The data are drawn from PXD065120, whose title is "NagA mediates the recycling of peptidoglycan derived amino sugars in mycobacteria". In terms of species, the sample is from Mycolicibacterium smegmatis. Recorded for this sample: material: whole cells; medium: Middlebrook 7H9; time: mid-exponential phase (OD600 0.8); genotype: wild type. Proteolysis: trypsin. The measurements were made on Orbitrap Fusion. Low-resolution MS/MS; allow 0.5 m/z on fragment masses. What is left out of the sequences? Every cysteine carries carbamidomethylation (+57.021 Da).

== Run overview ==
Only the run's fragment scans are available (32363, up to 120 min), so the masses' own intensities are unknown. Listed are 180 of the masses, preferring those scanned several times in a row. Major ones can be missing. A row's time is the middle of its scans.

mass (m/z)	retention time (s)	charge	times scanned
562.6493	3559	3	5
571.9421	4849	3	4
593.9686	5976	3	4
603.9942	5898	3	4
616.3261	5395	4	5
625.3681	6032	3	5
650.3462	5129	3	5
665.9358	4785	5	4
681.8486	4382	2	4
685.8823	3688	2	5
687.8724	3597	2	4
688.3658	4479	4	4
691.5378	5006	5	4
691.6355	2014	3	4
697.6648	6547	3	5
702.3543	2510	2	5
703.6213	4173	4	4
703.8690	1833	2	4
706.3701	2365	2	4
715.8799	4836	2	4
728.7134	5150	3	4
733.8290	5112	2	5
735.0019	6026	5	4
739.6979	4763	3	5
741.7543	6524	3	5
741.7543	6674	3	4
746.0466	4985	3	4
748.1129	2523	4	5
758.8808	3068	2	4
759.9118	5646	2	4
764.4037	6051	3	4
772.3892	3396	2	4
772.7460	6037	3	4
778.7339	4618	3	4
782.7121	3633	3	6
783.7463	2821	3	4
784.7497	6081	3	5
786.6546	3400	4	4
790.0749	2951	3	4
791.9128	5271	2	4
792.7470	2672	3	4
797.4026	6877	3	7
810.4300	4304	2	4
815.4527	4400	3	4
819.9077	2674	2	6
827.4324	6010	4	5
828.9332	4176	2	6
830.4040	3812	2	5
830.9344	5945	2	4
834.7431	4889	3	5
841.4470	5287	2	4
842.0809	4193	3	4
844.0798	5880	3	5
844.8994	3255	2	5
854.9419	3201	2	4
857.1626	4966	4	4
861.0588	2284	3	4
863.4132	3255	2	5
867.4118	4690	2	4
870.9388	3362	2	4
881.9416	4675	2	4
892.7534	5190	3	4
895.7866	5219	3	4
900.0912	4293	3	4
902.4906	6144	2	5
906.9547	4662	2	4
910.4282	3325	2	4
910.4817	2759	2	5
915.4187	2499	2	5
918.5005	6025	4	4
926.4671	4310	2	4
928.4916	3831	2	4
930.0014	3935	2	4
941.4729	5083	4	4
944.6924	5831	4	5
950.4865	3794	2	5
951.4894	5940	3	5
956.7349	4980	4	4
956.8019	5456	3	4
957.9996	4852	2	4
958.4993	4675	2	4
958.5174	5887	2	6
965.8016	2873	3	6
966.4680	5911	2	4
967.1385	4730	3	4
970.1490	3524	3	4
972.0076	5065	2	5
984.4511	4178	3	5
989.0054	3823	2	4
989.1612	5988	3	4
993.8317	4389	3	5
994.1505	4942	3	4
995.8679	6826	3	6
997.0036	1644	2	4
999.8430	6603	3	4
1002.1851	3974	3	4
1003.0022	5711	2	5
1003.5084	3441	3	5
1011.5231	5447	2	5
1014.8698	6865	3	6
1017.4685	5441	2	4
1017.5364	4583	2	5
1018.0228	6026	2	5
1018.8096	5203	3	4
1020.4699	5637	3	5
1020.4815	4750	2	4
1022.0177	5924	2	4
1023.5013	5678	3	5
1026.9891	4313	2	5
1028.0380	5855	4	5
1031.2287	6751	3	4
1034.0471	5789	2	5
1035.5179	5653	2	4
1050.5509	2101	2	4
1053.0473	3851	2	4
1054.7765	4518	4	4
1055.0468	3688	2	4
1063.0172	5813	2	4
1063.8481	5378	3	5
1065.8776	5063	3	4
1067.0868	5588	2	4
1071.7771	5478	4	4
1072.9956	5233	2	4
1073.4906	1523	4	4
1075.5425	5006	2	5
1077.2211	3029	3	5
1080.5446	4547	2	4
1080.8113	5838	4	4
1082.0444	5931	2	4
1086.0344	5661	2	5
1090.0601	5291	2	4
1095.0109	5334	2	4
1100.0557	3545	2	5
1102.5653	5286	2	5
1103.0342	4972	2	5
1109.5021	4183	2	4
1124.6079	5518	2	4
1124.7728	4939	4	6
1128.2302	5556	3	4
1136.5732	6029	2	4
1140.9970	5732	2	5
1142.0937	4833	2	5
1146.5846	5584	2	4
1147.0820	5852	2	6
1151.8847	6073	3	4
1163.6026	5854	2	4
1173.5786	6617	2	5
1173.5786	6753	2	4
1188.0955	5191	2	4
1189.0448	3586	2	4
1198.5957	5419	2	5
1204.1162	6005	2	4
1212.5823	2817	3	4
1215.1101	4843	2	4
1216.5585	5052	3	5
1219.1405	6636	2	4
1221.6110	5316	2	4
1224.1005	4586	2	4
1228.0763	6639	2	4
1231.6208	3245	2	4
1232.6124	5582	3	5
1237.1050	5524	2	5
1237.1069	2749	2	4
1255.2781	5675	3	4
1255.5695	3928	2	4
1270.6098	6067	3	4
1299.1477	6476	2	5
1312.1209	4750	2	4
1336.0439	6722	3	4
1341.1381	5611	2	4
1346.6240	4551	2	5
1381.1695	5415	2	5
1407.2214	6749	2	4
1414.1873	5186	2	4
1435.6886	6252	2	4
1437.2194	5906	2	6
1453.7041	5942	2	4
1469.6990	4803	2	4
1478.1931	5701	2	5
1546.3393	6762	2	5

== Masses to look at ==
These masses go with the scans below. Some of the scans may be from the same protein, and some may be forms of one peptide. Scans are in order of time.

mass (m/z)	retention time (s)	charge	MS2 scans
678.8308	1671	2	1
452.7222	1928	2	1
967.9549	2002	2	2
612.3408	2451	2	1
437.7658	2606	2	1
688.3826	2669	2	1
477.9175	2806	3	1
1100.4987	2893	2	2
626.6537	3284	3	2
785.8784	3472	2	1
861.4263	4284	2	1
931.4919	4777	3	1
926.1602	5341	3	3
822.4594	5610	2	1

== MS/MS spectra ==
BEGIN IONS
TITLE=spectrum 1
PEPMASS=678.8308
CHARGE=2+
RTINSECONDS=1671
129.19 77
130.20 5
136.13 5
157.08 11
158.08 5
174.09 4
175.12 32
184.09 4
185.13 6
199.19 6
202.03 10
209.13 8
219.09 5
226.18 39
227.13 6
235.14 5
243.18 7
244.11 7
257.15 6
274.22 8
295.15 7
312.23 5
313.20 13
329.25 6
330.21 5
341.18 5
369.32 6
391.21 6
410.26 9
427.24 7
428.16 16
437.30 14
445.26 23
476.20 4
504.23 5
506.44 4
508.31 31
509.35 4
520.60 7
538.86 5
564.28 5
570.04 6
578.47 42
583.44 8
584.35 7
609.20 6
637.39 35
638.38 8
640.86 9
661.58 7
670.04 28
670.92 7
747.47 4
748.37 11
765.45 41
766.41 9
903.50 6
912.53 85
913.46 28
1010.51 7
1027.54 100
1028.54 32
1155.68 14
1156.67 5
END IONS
Interpreted peaks:
- 175.12: y1 +R
- 274.22: y2 +V
- 437.30: y3 +Y
- 508.31: y4 +A
- 637.39: y5 +E
- 765.45: y6 +Q
- 912.53: y7 +F
- 1027.54: y8 +D
- 1155.68: y9 +K
- 578.47: y9++
- 202.03: b2 +SN
- 330.21: b3 +K
- 445.26: b4 +D
- 157.08: y1-H2O
- 257.15: y2-NH3
- 747.47: y6-H2O
- 748.37: y6-NH3
- 1010.51: y8-NH3
- 184.09: b2-H2O
- 185.13: b2-NH3
- 312.23: b3-H2O
- 313.20: b3-NH3
- 427.24: b4-H2O
- 428.16: b4-NH3
- 903.50: b8-NH3
- 174.09: a2
- 564.28: a5
- 670.04: prec-H2O++
- 136.13: immonium Y
- 509.35: y4 isotope
- 638.38: y5 isotope
- 766.41: y6 isotope
- 913.46: y7 isotope
- 1028.54: y8 isotope
- 1156.67: y9 isotope
Candidate sequences:
1. SNKDFQEAYVR - 0.99
From: Secreted antigen 85-A FbpA (fbpA, I7GAR2)

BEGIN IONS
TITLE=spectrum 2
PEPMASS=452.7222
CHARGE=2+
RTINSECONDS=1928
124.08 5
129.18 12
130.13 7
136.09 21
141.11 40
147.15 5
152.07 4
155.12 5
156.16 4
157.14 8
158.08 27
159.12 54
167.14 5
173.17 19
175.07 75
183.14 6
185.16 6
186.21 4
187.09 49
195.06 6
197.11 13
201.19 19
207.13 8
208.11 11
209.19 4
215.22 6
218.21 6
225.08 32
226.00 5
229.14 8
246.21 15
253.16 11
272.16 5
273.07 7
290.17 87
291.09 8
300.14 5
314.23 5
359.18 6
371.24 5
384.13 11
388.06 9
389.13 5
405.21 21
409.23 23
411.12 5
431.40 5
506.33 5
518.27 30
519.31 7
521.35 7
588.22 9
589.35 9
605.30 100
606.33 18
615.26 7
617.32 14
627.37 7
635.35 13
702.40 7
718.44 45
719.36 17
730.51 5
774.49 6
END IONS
Interpreted peaks:
- 175.07: y1 +R
- 290.17: y2 +D
- 405.21: y3 +D
- 518.27: y4 +L
- 605.30: y5 +S
- 718.44: y6 +L
- 187.09: b2 +GE
- 300.14: b3 +L
- 615.26: b6 +SLD
- 157.14: y1-H2O
- 158.08: y1-NH3
- 273.07: y2-NH3
- 159.12: a2
- 359.18: a4
- 519.31: y4 isotope
- 606.33: y5 isotope
- 719.36: y6 isotope
Candidate sequences:
1. GELSLDDR - 0.99
From: Beta-lactamase (MSMEG_2658, A0QVQ7)

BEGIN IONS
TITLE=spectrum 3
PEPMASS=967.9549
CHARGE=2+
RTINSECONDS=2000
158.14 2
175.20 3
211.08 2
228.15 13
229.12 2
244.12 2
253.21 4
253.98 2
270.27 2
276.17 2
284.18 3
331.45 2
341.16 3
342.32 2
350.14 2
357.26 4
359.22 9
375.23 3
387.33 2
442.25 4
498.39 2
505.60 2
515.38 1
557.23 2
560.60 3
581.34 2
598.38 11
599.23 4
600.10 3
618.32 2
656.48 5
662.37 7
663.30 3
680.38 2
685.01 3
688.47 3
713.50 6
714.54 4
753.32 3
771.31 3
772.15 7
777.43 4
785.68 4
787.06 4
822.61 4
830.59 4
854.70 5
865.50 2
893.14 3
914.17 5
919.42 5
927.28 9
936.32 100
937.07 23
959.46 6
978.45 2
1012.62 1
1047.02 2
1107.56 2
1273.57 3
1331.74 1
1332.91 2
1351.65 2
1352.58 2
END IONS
Interpreted peaks:
- 175.20: y1 +R
- 359.22: y3 +PS
- 662.37: y5 +M[Oxidation]R
- 777.43: y6 +D
- 688.47: y12++
- 228.15: b2 +VQ
- 375.23: b3 +F
- 1273.57: b12
- 341.16: y3-H2O
- 357.26: b3-H2O
- 663.30: y5 isotope
Candidate sequences:
1. VQFQGPGETVDDM[Oxidation]RPSR - 0.99
From: Secreted antigen 85-A FbpA (fbpA, I7GAR2)

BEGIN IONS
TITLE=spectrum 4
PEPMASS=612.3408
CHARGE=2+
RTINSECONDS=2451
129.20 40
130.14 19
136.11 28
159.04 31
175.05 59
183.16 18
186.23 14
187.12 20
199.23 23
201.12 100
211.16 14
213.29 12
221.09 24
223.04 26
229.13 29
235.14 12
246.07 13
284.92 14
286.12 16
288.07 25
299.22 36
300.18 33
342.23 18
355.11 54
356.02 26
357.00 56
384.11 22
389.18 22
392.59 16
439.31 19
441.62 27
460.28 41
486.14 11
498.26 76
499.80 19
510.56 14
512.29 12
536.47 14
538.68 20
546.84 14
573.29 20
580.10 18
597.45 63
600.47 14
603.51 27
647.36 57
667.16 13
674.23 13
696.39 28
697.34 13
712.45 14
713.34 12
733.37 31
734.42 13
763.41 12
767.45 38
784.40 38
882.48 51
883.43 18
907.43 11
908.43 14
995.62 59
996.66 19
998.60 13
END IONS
Interpreted peaks:
- 175.05: y1 +R
- 288.07: y2 +I
- 389.18: y3 +T
- 460.28: y4 +A
- 597.45: y5 +H
- 299.22: y5++
- 696.39: y6 +V
- 767.45: y7 +A
- 882.48: y8 +D
- 995.62: y9 +L
- 498.26: y9++
- 229.13: b2 +EV
- 342.23: b3 +L
- 211.16: b2-H2O
- 439.31: b4-H2O
- 201.12: a2
- 603.51: prec-H2O++
- 697.34: y6 isotope
- 883.43: y8 isotope
- 996.66: y9 isotope
Candidate sequences:
1. EVLDAVHATIR - 0.99
From: Catechol 1,2-dioxygenase (catA, A0QTN9)

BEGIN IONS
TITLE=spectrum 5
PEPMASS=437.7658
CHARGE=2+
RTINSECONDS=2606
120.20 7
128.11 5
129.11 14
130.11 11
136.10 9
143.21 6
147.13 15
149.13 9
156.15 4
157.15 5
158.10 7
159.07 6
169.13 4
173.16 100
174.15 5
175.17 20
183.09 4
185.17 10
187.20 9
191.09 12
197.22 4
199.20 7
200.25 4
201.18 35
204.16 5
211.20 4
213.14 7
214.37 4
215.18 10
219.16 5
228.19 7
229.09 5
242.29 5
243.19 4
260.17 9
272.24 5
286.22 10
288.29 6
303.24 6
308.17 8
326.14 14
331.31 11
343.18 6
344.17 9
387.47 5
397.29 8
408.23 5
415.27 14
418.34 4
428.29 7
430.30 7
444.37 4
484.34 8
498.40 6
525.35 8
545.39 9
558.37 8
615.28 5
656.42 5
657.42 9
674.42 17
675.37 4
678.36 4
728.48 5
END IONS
Interpreted peaks:
- 147.13: y1 +K
- 260.17: y2 +I
- 331.31: y3 +A
- 444.37: y4 +L
- 545.39: y5 +T
- 674.42: y6 +E
- 201.18: b2 +SL
- 615.28: b6
- 728.48: b7 +I
- 129.11: y1-H2O
- 242.29: y2-H2O
- 656.42: y6-H2O
- 657.42: y6-NH3
- 183.09: b2-H2O
- 173.16: a2
- 675.37: y6 isotope
Candidate sequences:
1. SLETLAIK - 0.99
From: Secreted antigen 85-A FbpA (fbpA, I7GAR2)

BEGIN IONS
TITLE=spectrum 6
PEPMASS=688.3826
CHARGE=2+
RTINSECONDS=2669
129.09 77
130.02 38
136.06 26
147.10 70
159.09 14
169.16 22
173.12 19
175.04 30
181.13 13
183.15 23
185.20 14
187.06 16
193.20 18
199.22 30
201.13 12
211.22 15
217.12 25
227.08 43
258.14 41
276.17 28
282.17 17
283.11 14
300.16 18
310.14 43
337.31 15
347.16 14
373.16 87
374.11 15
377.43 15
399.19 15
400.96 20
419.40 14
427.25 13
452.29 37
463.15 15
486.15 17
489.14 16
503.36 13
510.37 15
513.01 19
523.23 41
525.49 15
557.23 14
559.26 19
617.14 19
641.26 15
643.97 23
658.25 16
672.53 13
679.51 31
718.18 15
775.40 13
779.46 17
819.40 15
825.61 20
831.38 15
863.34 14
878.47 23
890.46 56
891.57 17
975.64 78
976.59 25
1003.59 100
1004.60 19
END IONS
Interpreted peaks:
- 147.10: y1 +K
- 373.16: y3 +PE
- 486.15: y4 +L
- 557.23: y5 +A
- 658.25: y6 +T
- 819.40: b7
- 890.46: b8 +A
- 1003.59: b9 +L
- 258.14: y2-H2O
- 129.09: a1
- 276.17: y2 or a2
- 679.51: prec-H2O++
- 374.11: y3 isotope
- 891.57: b8 isotope
- 1004.60: b9 isotope
Candidate sequences:
1. RFETALTALPEK - 0.99
From: Carboxylic acid reductase (fadD9, I7GER2)

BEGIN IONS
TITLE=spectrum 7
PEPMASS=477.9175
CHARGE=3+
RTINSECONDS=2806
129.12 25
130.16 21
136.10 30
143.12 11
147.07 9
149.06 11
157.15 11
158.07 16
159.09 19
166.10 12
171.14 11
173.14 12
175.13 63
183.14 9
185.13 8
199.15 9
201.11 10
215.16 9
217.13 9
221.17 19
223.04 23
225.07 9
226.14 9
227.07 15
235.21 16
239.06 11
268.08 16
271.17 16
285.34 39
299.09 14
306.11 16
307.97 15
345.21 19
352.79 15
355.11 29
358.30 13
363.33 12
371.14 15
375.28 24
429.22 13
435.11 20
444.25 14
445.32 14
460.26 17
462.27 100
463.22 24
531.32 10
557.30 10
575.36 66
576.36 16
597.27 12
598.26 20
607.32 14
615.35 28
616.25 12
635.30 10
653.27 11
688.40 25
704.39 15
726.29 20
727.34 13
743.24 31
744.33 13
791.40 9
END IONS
Interpreted peaks:
- 175.13: y1 +R
- 345.21: y3 +AV
- 607.32: y5 +FD
- 704.39: y6 +P
- 352.79: y6++
- 791.40: y7 +S
- 285.34: b2 +FH
- 143.12: b2++
- 157.15: y1-H2O
- 460.26: y4 or y8++
Candidate sequences:
1. FHLDKSPFDAVR - 0.99
From: Catechol 1,2-dioxygenase (catA, A0QTN9)

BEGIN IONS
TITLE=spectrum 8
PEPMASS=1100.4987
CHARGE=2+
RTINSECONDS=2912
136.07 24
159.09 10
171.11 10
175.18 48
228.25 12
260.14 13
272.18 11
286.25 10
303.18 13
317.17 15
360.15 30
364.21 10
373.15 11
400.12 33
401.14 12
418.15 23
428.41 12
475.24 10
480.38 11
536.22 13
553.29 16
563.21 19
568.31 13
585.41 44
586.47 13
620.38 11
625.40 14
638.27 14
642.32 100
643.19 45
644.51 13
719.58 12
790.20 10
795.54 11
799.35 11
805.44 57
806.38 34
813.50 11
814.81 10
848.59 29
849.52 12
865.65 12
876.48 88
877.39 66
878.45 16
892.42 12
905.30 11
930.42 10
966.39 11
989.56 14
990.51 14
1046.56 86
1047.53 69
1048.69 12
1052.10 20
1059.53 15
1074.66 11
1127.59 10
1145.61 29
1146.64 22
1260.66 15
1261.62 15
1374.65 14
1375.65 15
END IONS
Interpreted peaks:
- 175.18: y1 +R
- 360.15: y3 +GQ
- 585.41: y5 +PQ
- 642.32: y6 +G
- 805.44: y7 +Y
- 876.48: y8 +A
- 989.56: y9 +I
- 1046.56: y10 +G
- 1145.61: y11 +V
- 1260.66: y12 +D
- 1374.65: y13 +N
- 159.09: b2 +TG
- 418.15: b5 +SGD
- 638.27: b7 +YG
- 568.31: y5-NH3
- 625.40: y6-NH3
- 400.12: b5-H2O
- 563.21: b6-H2O
- 553.29: a6
- 303.18: b4 or y2
- 136.07: immonium Y
- 401.14: b5-H2O isotope
- 586.47: y5 isotope
- 643.19: y6 isotope
- 806.38: y7 isotope
- 1047.53: y10 isotope
- 1146.64: y11 isotope
- 1261.62: y12 isotope
- 1375.65: y13 isotope
Candidate sequences:
1. TGSGDYGSTNDVGIAYGPQGQR - 0.99
From: Beta-lactamase (MSMEG_2658, A0QVQ7)

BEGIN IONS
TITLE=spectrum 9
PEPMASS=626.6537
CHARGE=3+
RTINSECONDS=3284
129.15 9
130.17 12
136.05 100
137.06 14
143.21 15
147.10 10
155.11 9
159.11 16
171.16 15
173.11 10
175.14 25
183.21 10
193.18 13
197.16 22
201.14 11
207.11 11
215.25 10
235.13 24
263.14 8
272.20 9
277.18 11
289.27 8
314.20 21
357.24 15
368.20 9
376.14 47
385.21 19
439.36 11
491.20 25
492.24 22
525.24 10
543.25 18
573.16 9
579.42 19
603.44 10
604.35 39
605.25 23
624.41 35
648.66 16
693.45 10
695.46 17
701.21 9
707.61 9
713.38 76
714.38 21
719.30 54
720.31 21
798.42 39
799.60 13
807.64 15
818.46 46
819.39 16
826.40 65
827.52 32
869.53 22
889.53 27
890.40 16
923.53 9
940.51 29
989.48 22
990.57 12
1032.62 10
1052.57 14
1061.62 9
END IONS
Interpreted peaks:
- 175.14: y1 +R
- 289.27: y2 +N
- 376.14: y3 +S
- 491.20: y4 +D
- 604.35: y5 +L
- 719.30: y6 +D
- 818.46: y7 +V
- 889.53: y8 +A
- 1052.57: y9 +Y
- 385.21: b3 +RNN
- 193.18: b3++
- 543.25: b5 +AS
- 713.38: b7 +IG
- 826.40: b8 +I
- 989.48: b9 +Y
- 368.20: b3-NH3
- 525.24: b5-H2O
- 129.15: a1
- 272.20: b5++ or y2-NH3
- 357.24: a3 or b7++
- 136.05: immonium Y
- 714.38: b7 isotope
- 720.31: y6 isotope
- 819.39: y7 isotope
- 827.52: b8 isotope
- 890.40: y8 isotope
- 990.57: b9 isotope
Candidate sequences:
1. RNNASIGIYAVDLDSNR - 0.99
From: Beta-lactamase (MSMEG_2658, A0QVQ7)

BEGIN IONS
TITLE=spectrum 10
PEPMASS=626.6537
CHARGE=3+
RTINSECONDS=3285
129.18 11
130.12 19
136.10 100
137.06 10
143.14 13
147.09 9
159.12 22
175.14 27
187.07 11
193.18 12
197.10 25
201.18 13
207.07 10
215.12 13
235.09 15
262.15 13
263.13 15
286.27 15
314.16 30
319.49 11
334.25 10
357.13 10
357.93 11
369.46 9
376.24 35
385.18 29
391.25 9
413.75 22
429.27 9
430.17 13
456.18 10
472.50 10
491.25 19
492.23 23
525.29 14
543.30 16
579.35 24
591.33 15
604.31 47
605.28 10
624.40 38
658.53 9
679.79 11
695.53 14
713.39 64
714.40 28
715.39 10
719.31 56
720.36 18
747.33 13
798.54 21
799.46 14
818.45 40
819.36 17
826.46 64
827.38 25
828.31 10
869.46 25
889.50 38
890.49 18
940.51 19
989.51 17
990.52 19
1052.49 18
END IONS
Same precursor as scan 9 and at about the same time. The peaks in common include that scan's y1, y3, y4, y5, y6, y7, y8 and y9.
Interpreted peaks:
- 175.14: y1 +R
- 376.24: y3 +SN
- 491.25: y4 +D
- 604.31: y5 +L
- 719.31: y6 +D
- 818.45: y7 +V
- 889.50: y8 +A
- 1052.49: y9 +Y
- 747.33: y14++
- 385.18: b3 +RNN
- 193.18: b3++
- 456.18: b4 +A
- 543.30: b5 +S
- 713.39: b7 +IG
- 826.46: b8 +I
- 413.75: b8++
- 989.51: b9 +Y
- 525.29: b5-H2O
- 129.18: a1
- 357.13: a3 or b7++
- 136.10: immonium Y
- 605.28: y5 isotope
- 714.40: b7 isotope
- 720.36: y6 isotope
- 819.36: y7 isotope
- 827.38: b8 isotope
- 890.49: y8 isotope
Candidate sequences:
1. RNNASIGIYAVDLDSNR - 0.99
From: Beta-lactamase (MSMEG_2658, A0QVQ7)

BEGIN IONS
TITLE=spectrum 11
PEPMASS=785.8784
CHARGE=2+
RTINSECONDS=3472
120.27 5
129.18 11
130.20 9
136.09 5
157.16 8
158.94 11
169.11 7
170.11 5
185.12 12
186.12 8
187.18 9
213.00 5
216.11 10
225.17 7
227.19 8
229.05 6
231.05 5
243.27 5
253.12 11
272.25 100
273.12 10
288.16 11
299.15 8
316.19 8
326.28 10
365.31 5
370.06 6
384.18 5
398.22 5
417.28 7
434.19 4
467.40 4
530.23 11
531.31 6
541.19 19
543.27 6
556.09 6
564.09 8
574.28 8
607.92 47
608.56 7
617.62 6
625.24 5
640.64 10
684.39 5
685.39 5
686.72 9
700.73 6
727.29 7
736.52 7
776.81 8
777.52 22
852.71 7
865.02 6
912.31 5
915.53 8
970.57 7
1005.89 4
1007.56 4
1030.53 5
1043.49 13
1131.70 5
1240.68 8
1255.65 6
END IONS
Interpreted peaks:
- 272.25: y2 +PR
- 541.19: y5 +PGD
- 640.64: y6 +V
- 1255.65: y12
- 316.19: b2 +WE
- 417.28: b3 +T
- 1030.53: b9
- 157.16: y1-H2O
- 1007.56: y10-H2O
- 288.16: a2
- 776.81: prec-H2O++
Candidate sequences:
1. WETELNSAVPGDPR - 0.90
From: Beta-lactamase (MSMEG_2658, A0QVQ7)

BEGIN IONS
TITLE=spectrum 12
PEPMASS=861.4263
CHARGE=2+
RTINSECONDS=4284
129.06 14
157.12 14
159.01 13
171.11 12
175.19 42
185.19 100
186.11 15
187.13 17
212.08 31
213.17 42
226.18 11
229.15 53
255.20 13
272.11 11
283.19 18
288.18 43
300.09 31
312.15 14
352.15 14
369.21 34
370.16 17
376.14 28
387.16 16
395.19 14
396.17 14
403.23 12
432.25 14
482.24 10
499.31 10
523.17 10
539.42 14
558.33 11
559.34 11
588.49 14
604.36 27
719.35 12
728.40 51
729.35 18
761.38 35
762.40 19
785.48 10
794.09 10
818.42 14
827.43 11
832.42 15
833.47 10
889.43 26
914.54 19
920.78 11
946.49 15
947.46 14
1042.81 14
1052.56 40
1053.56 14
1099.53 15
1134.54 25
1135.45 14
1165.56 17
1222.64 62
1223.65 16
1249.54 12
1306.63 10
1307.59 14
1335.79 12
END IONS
Compared with scan 9, this peptide measures about 156.10 Da lighter. Recurring here: that scan's y1, y3, y5, y6, y7, y8 and y9. Shifted by that mass: scan 9's b3 to 229.15 (b2 here), b5 to 387.16 (b4 here).
Interpreted peaks:
- 175.19: y1 +R
- 376.14: y3 +SN
- 604.36: y5 +LD
- 719.35: y6 +D
- 818.42: y7 +V
- 889.43: y8 +A
- 1052.56: y9 +Y
- 1165.56: y10 +I
- 1222.64: y11 +G
- 1335.79: y12 +I
- 229.15: b2 +NN
- 300.09: b3 +A
- 387.16: b4 +S
- 157.12: y1-H2O
- 212.08: b2-NH3
- 283.19: b3-NH3
- 369.21: b4-H2O
- 482.24: b5-H2O
- 272.11: a3 or y2-NH3
- 1053.56: y9 isotope
- 1223.65: y11 isotope
Candidate sequences:
1. NNASIGIYAVDLDSNR - 0.99
From: Beta-lactamase (MSMEG_2658, A0QVQ7)

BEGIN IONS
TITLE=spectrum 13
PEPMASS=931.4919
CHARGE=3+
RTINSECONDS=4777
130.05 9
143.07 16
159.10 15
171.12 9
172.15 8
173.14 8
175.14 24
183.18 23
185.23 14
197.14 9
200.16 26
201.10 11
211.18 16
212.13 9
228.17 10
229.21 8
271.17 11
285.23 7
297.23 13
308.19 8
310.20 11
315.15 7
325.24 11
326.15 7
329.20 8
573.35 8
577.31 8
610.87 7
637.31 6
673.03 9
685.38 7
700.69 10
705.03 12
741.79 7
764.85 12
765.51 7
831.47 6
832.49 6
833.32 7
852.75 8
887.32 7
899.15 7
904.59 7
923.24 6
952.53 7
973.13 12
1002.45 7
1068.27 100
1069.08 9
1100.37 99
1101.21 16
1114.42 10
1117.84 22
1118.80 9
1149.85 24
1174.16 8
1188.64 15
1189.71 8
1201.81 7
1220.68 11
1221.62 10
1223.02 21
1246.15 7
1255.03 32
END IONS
Interpreted peaks:
- 175.14: y1 +R
- 173.14: y3++ +AV
- 1114.42: y11
- 700.69: y13++ +RE
- 764.85: y14++ +E
- 952.53: y17++ +IM[Oxidation]D
- 1100.37: y20++ +PVV
- 1255.03: y23++ +PIV
- 171.12: b2 +GL
- 285.23: b3 +N
- 577.31: b6-NH3
- 143.07: a2 or b3++
- 1149.85: y21++ or b11
Candidate sequences:
1. GLNPIVPVVIM[Oxidation]DEREPGNITASEAVR - 0.90
From: Beta-glucoside-specific EII permease (MSMEG_2117, A0QU87)

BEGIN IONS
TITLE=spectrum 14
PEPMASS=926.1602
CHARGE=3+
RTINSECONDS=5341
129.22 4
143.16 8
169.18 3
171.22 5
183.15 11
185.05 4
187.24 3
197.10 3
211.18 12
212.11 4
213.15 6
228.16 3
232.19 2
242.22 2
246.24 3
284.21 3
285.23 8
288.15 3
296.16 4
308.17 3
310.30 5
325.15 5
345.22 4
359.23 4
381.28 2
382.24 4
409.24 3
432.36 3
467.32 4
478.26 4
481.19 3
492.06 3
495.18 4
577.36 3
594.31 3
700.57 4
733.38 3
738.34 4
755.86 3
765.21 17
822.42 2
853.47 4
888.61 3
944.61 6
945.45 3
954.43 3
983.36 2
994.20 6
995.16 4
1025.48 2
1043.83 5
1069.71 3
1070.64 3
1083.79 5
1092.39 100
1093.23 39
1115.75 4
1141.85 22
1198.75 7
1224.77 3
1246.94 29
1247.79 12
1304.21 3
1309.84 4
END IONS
Relative to scan 13, this peptide measures about 16.00 Da lighter. Recurring here: that scan's b2, b3, y13++ and y14++. Moved by the same mass, divided by the ion's charge: scan 13's y17++ to 944.61, y20++ to 1092.39, y23++ to 1246.94.
Interpreted peaks:
- 345.22: y3 +AVR
- 733.38: y7
- 700.57: y13++
- 765.21: y14++ +E
- 822.42: y15++ +D
- 944.61: y17++ +IM
- 994.20: y18++ +V
- 1043.83: y19++ +V
- 1092.39: y20++ +P
- 1141.85: y21++ +V
- 1246.94: y23++ +PI
- 171.22: b2 +GL
- 285.23: b3 +N
- 382.24: b4 +P
- 594.31: b6 +IV
- 577.36: b6-NH3
- 1115.75: b11-H2O
Candidate sequences:
1. GLNPIVPVVIMDEREPGNITASEAVR - 0.99
From: Beta-glucoside-specific EII permease (MSMEG_2117, A0QU87)

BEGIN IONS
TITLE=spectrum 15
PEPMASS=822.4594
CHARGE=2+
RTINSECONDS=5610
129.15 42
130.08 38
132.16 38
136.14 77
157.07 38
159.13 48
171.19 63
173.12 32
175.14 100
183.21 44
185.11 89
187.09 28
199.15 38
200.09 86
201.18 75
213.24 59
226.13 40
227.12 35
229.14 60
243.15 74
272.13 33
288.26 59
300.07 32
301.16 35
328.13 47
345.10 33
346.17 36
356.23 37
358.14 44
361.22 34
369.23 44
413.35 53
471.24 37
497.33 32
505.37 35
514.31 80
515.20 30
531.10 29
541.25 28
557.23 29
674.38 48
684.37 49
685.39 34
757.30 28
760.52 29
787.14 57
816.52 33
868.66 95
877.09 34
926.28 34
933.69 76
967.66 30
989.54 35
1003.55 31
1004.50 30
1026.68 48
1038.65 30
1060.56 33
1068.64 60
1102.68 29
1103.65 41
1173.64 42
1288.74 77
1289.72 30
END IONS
Interpreted peaks:
- 175.14: y1 +R
- 288.26: y2 +L
- 514.31: y4 +PE
- 684.37: y6 +GI
- 868.66: y8 +AL
- 967.66: y9 +V
- 1068.64: y10 +T
- 1288.74: y12 +GY
- 243.15: b2 +NQ
- 356.23: b3 +L
- 413.35: b4 +G
- 226.13: b2-NH3
- 328.13: a3
- 1102.68: a11
- 136.14: immonium Y
- 515.20: y4 isotope
- 1289.72: y12 isotope
Candidate sequences:
1. NQLGYTVALGIPELR - 0.99
From: Aminotransferase (MSMEG_6017, A0R503)

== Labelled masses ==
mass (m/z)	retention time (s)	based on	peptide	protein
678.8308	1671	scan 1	SNKDFQEAYVR	fbpA
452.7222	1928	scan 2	GELSLDDR	Beta-lactamase (A0QVQ7)
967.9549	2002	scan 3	VQFQGPGETVDDM[Oxidation]RPSR	fbpA
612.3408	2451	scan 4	EVLDAVHATIR	catA
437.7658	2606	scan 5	SLETLAIK	fbpA
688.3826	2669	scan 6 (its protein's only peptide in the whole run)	RFETALTALPEK	fadD9 (rests on one peptide)
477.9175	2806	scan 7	FHLDKSPFDAVR	catA
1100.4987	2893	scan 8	TGSGDYGSTNDVGIAYGPQGQR	Beta-lactamase (A0QVQ7)
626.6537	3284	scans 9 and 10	RNNASIGIYAVDLDSNR	Beta-lactamase (A0QVQ7)
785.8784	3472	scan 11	WETELNSAVPGDPR	Beta-lactamase (A0QVQ7)
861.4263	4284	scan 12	NNASIGIYAVDLDSNR	Beta-lactamase (A0QVQ7)
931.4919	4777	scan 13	GLNPIVPVVIM[Oxidation]DEREPGNITASEAVR	Beta-glucoside-specific EII permease (A0QU87)
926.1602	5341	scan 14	GLNPIVPVVIMDEREPGNITASEAVR	Beta-glucoside-specific EII permease (A0QU87)
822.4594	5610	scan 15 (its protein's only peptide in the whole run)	NQLGYTVALGIPELR	Aminotransferase (A0R503) (rests on one peptide)

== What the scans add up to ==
- Scans 1, 3 and 5: 3 peptides of Secreted antigen 85-A FbpA (fbpA, I7GAR2). These scans cover residues 66-82 and 281-299 of its 337 residues.
- Scans 2, 8, 9, 10, 11 and 12: 5 peptides of Beta-lactamase (MSMEG_2658, A0QVQ7). These scans cover residues 42-58, 89-96, 167-180 and 235-256 of its 293 residues.
- Scans 4 and 7: 2 peptides of Catechol 1,2-dioxygenase (catA, A0QTN9). These scans cover residues 34-45 and 58-68 of its 297 residues.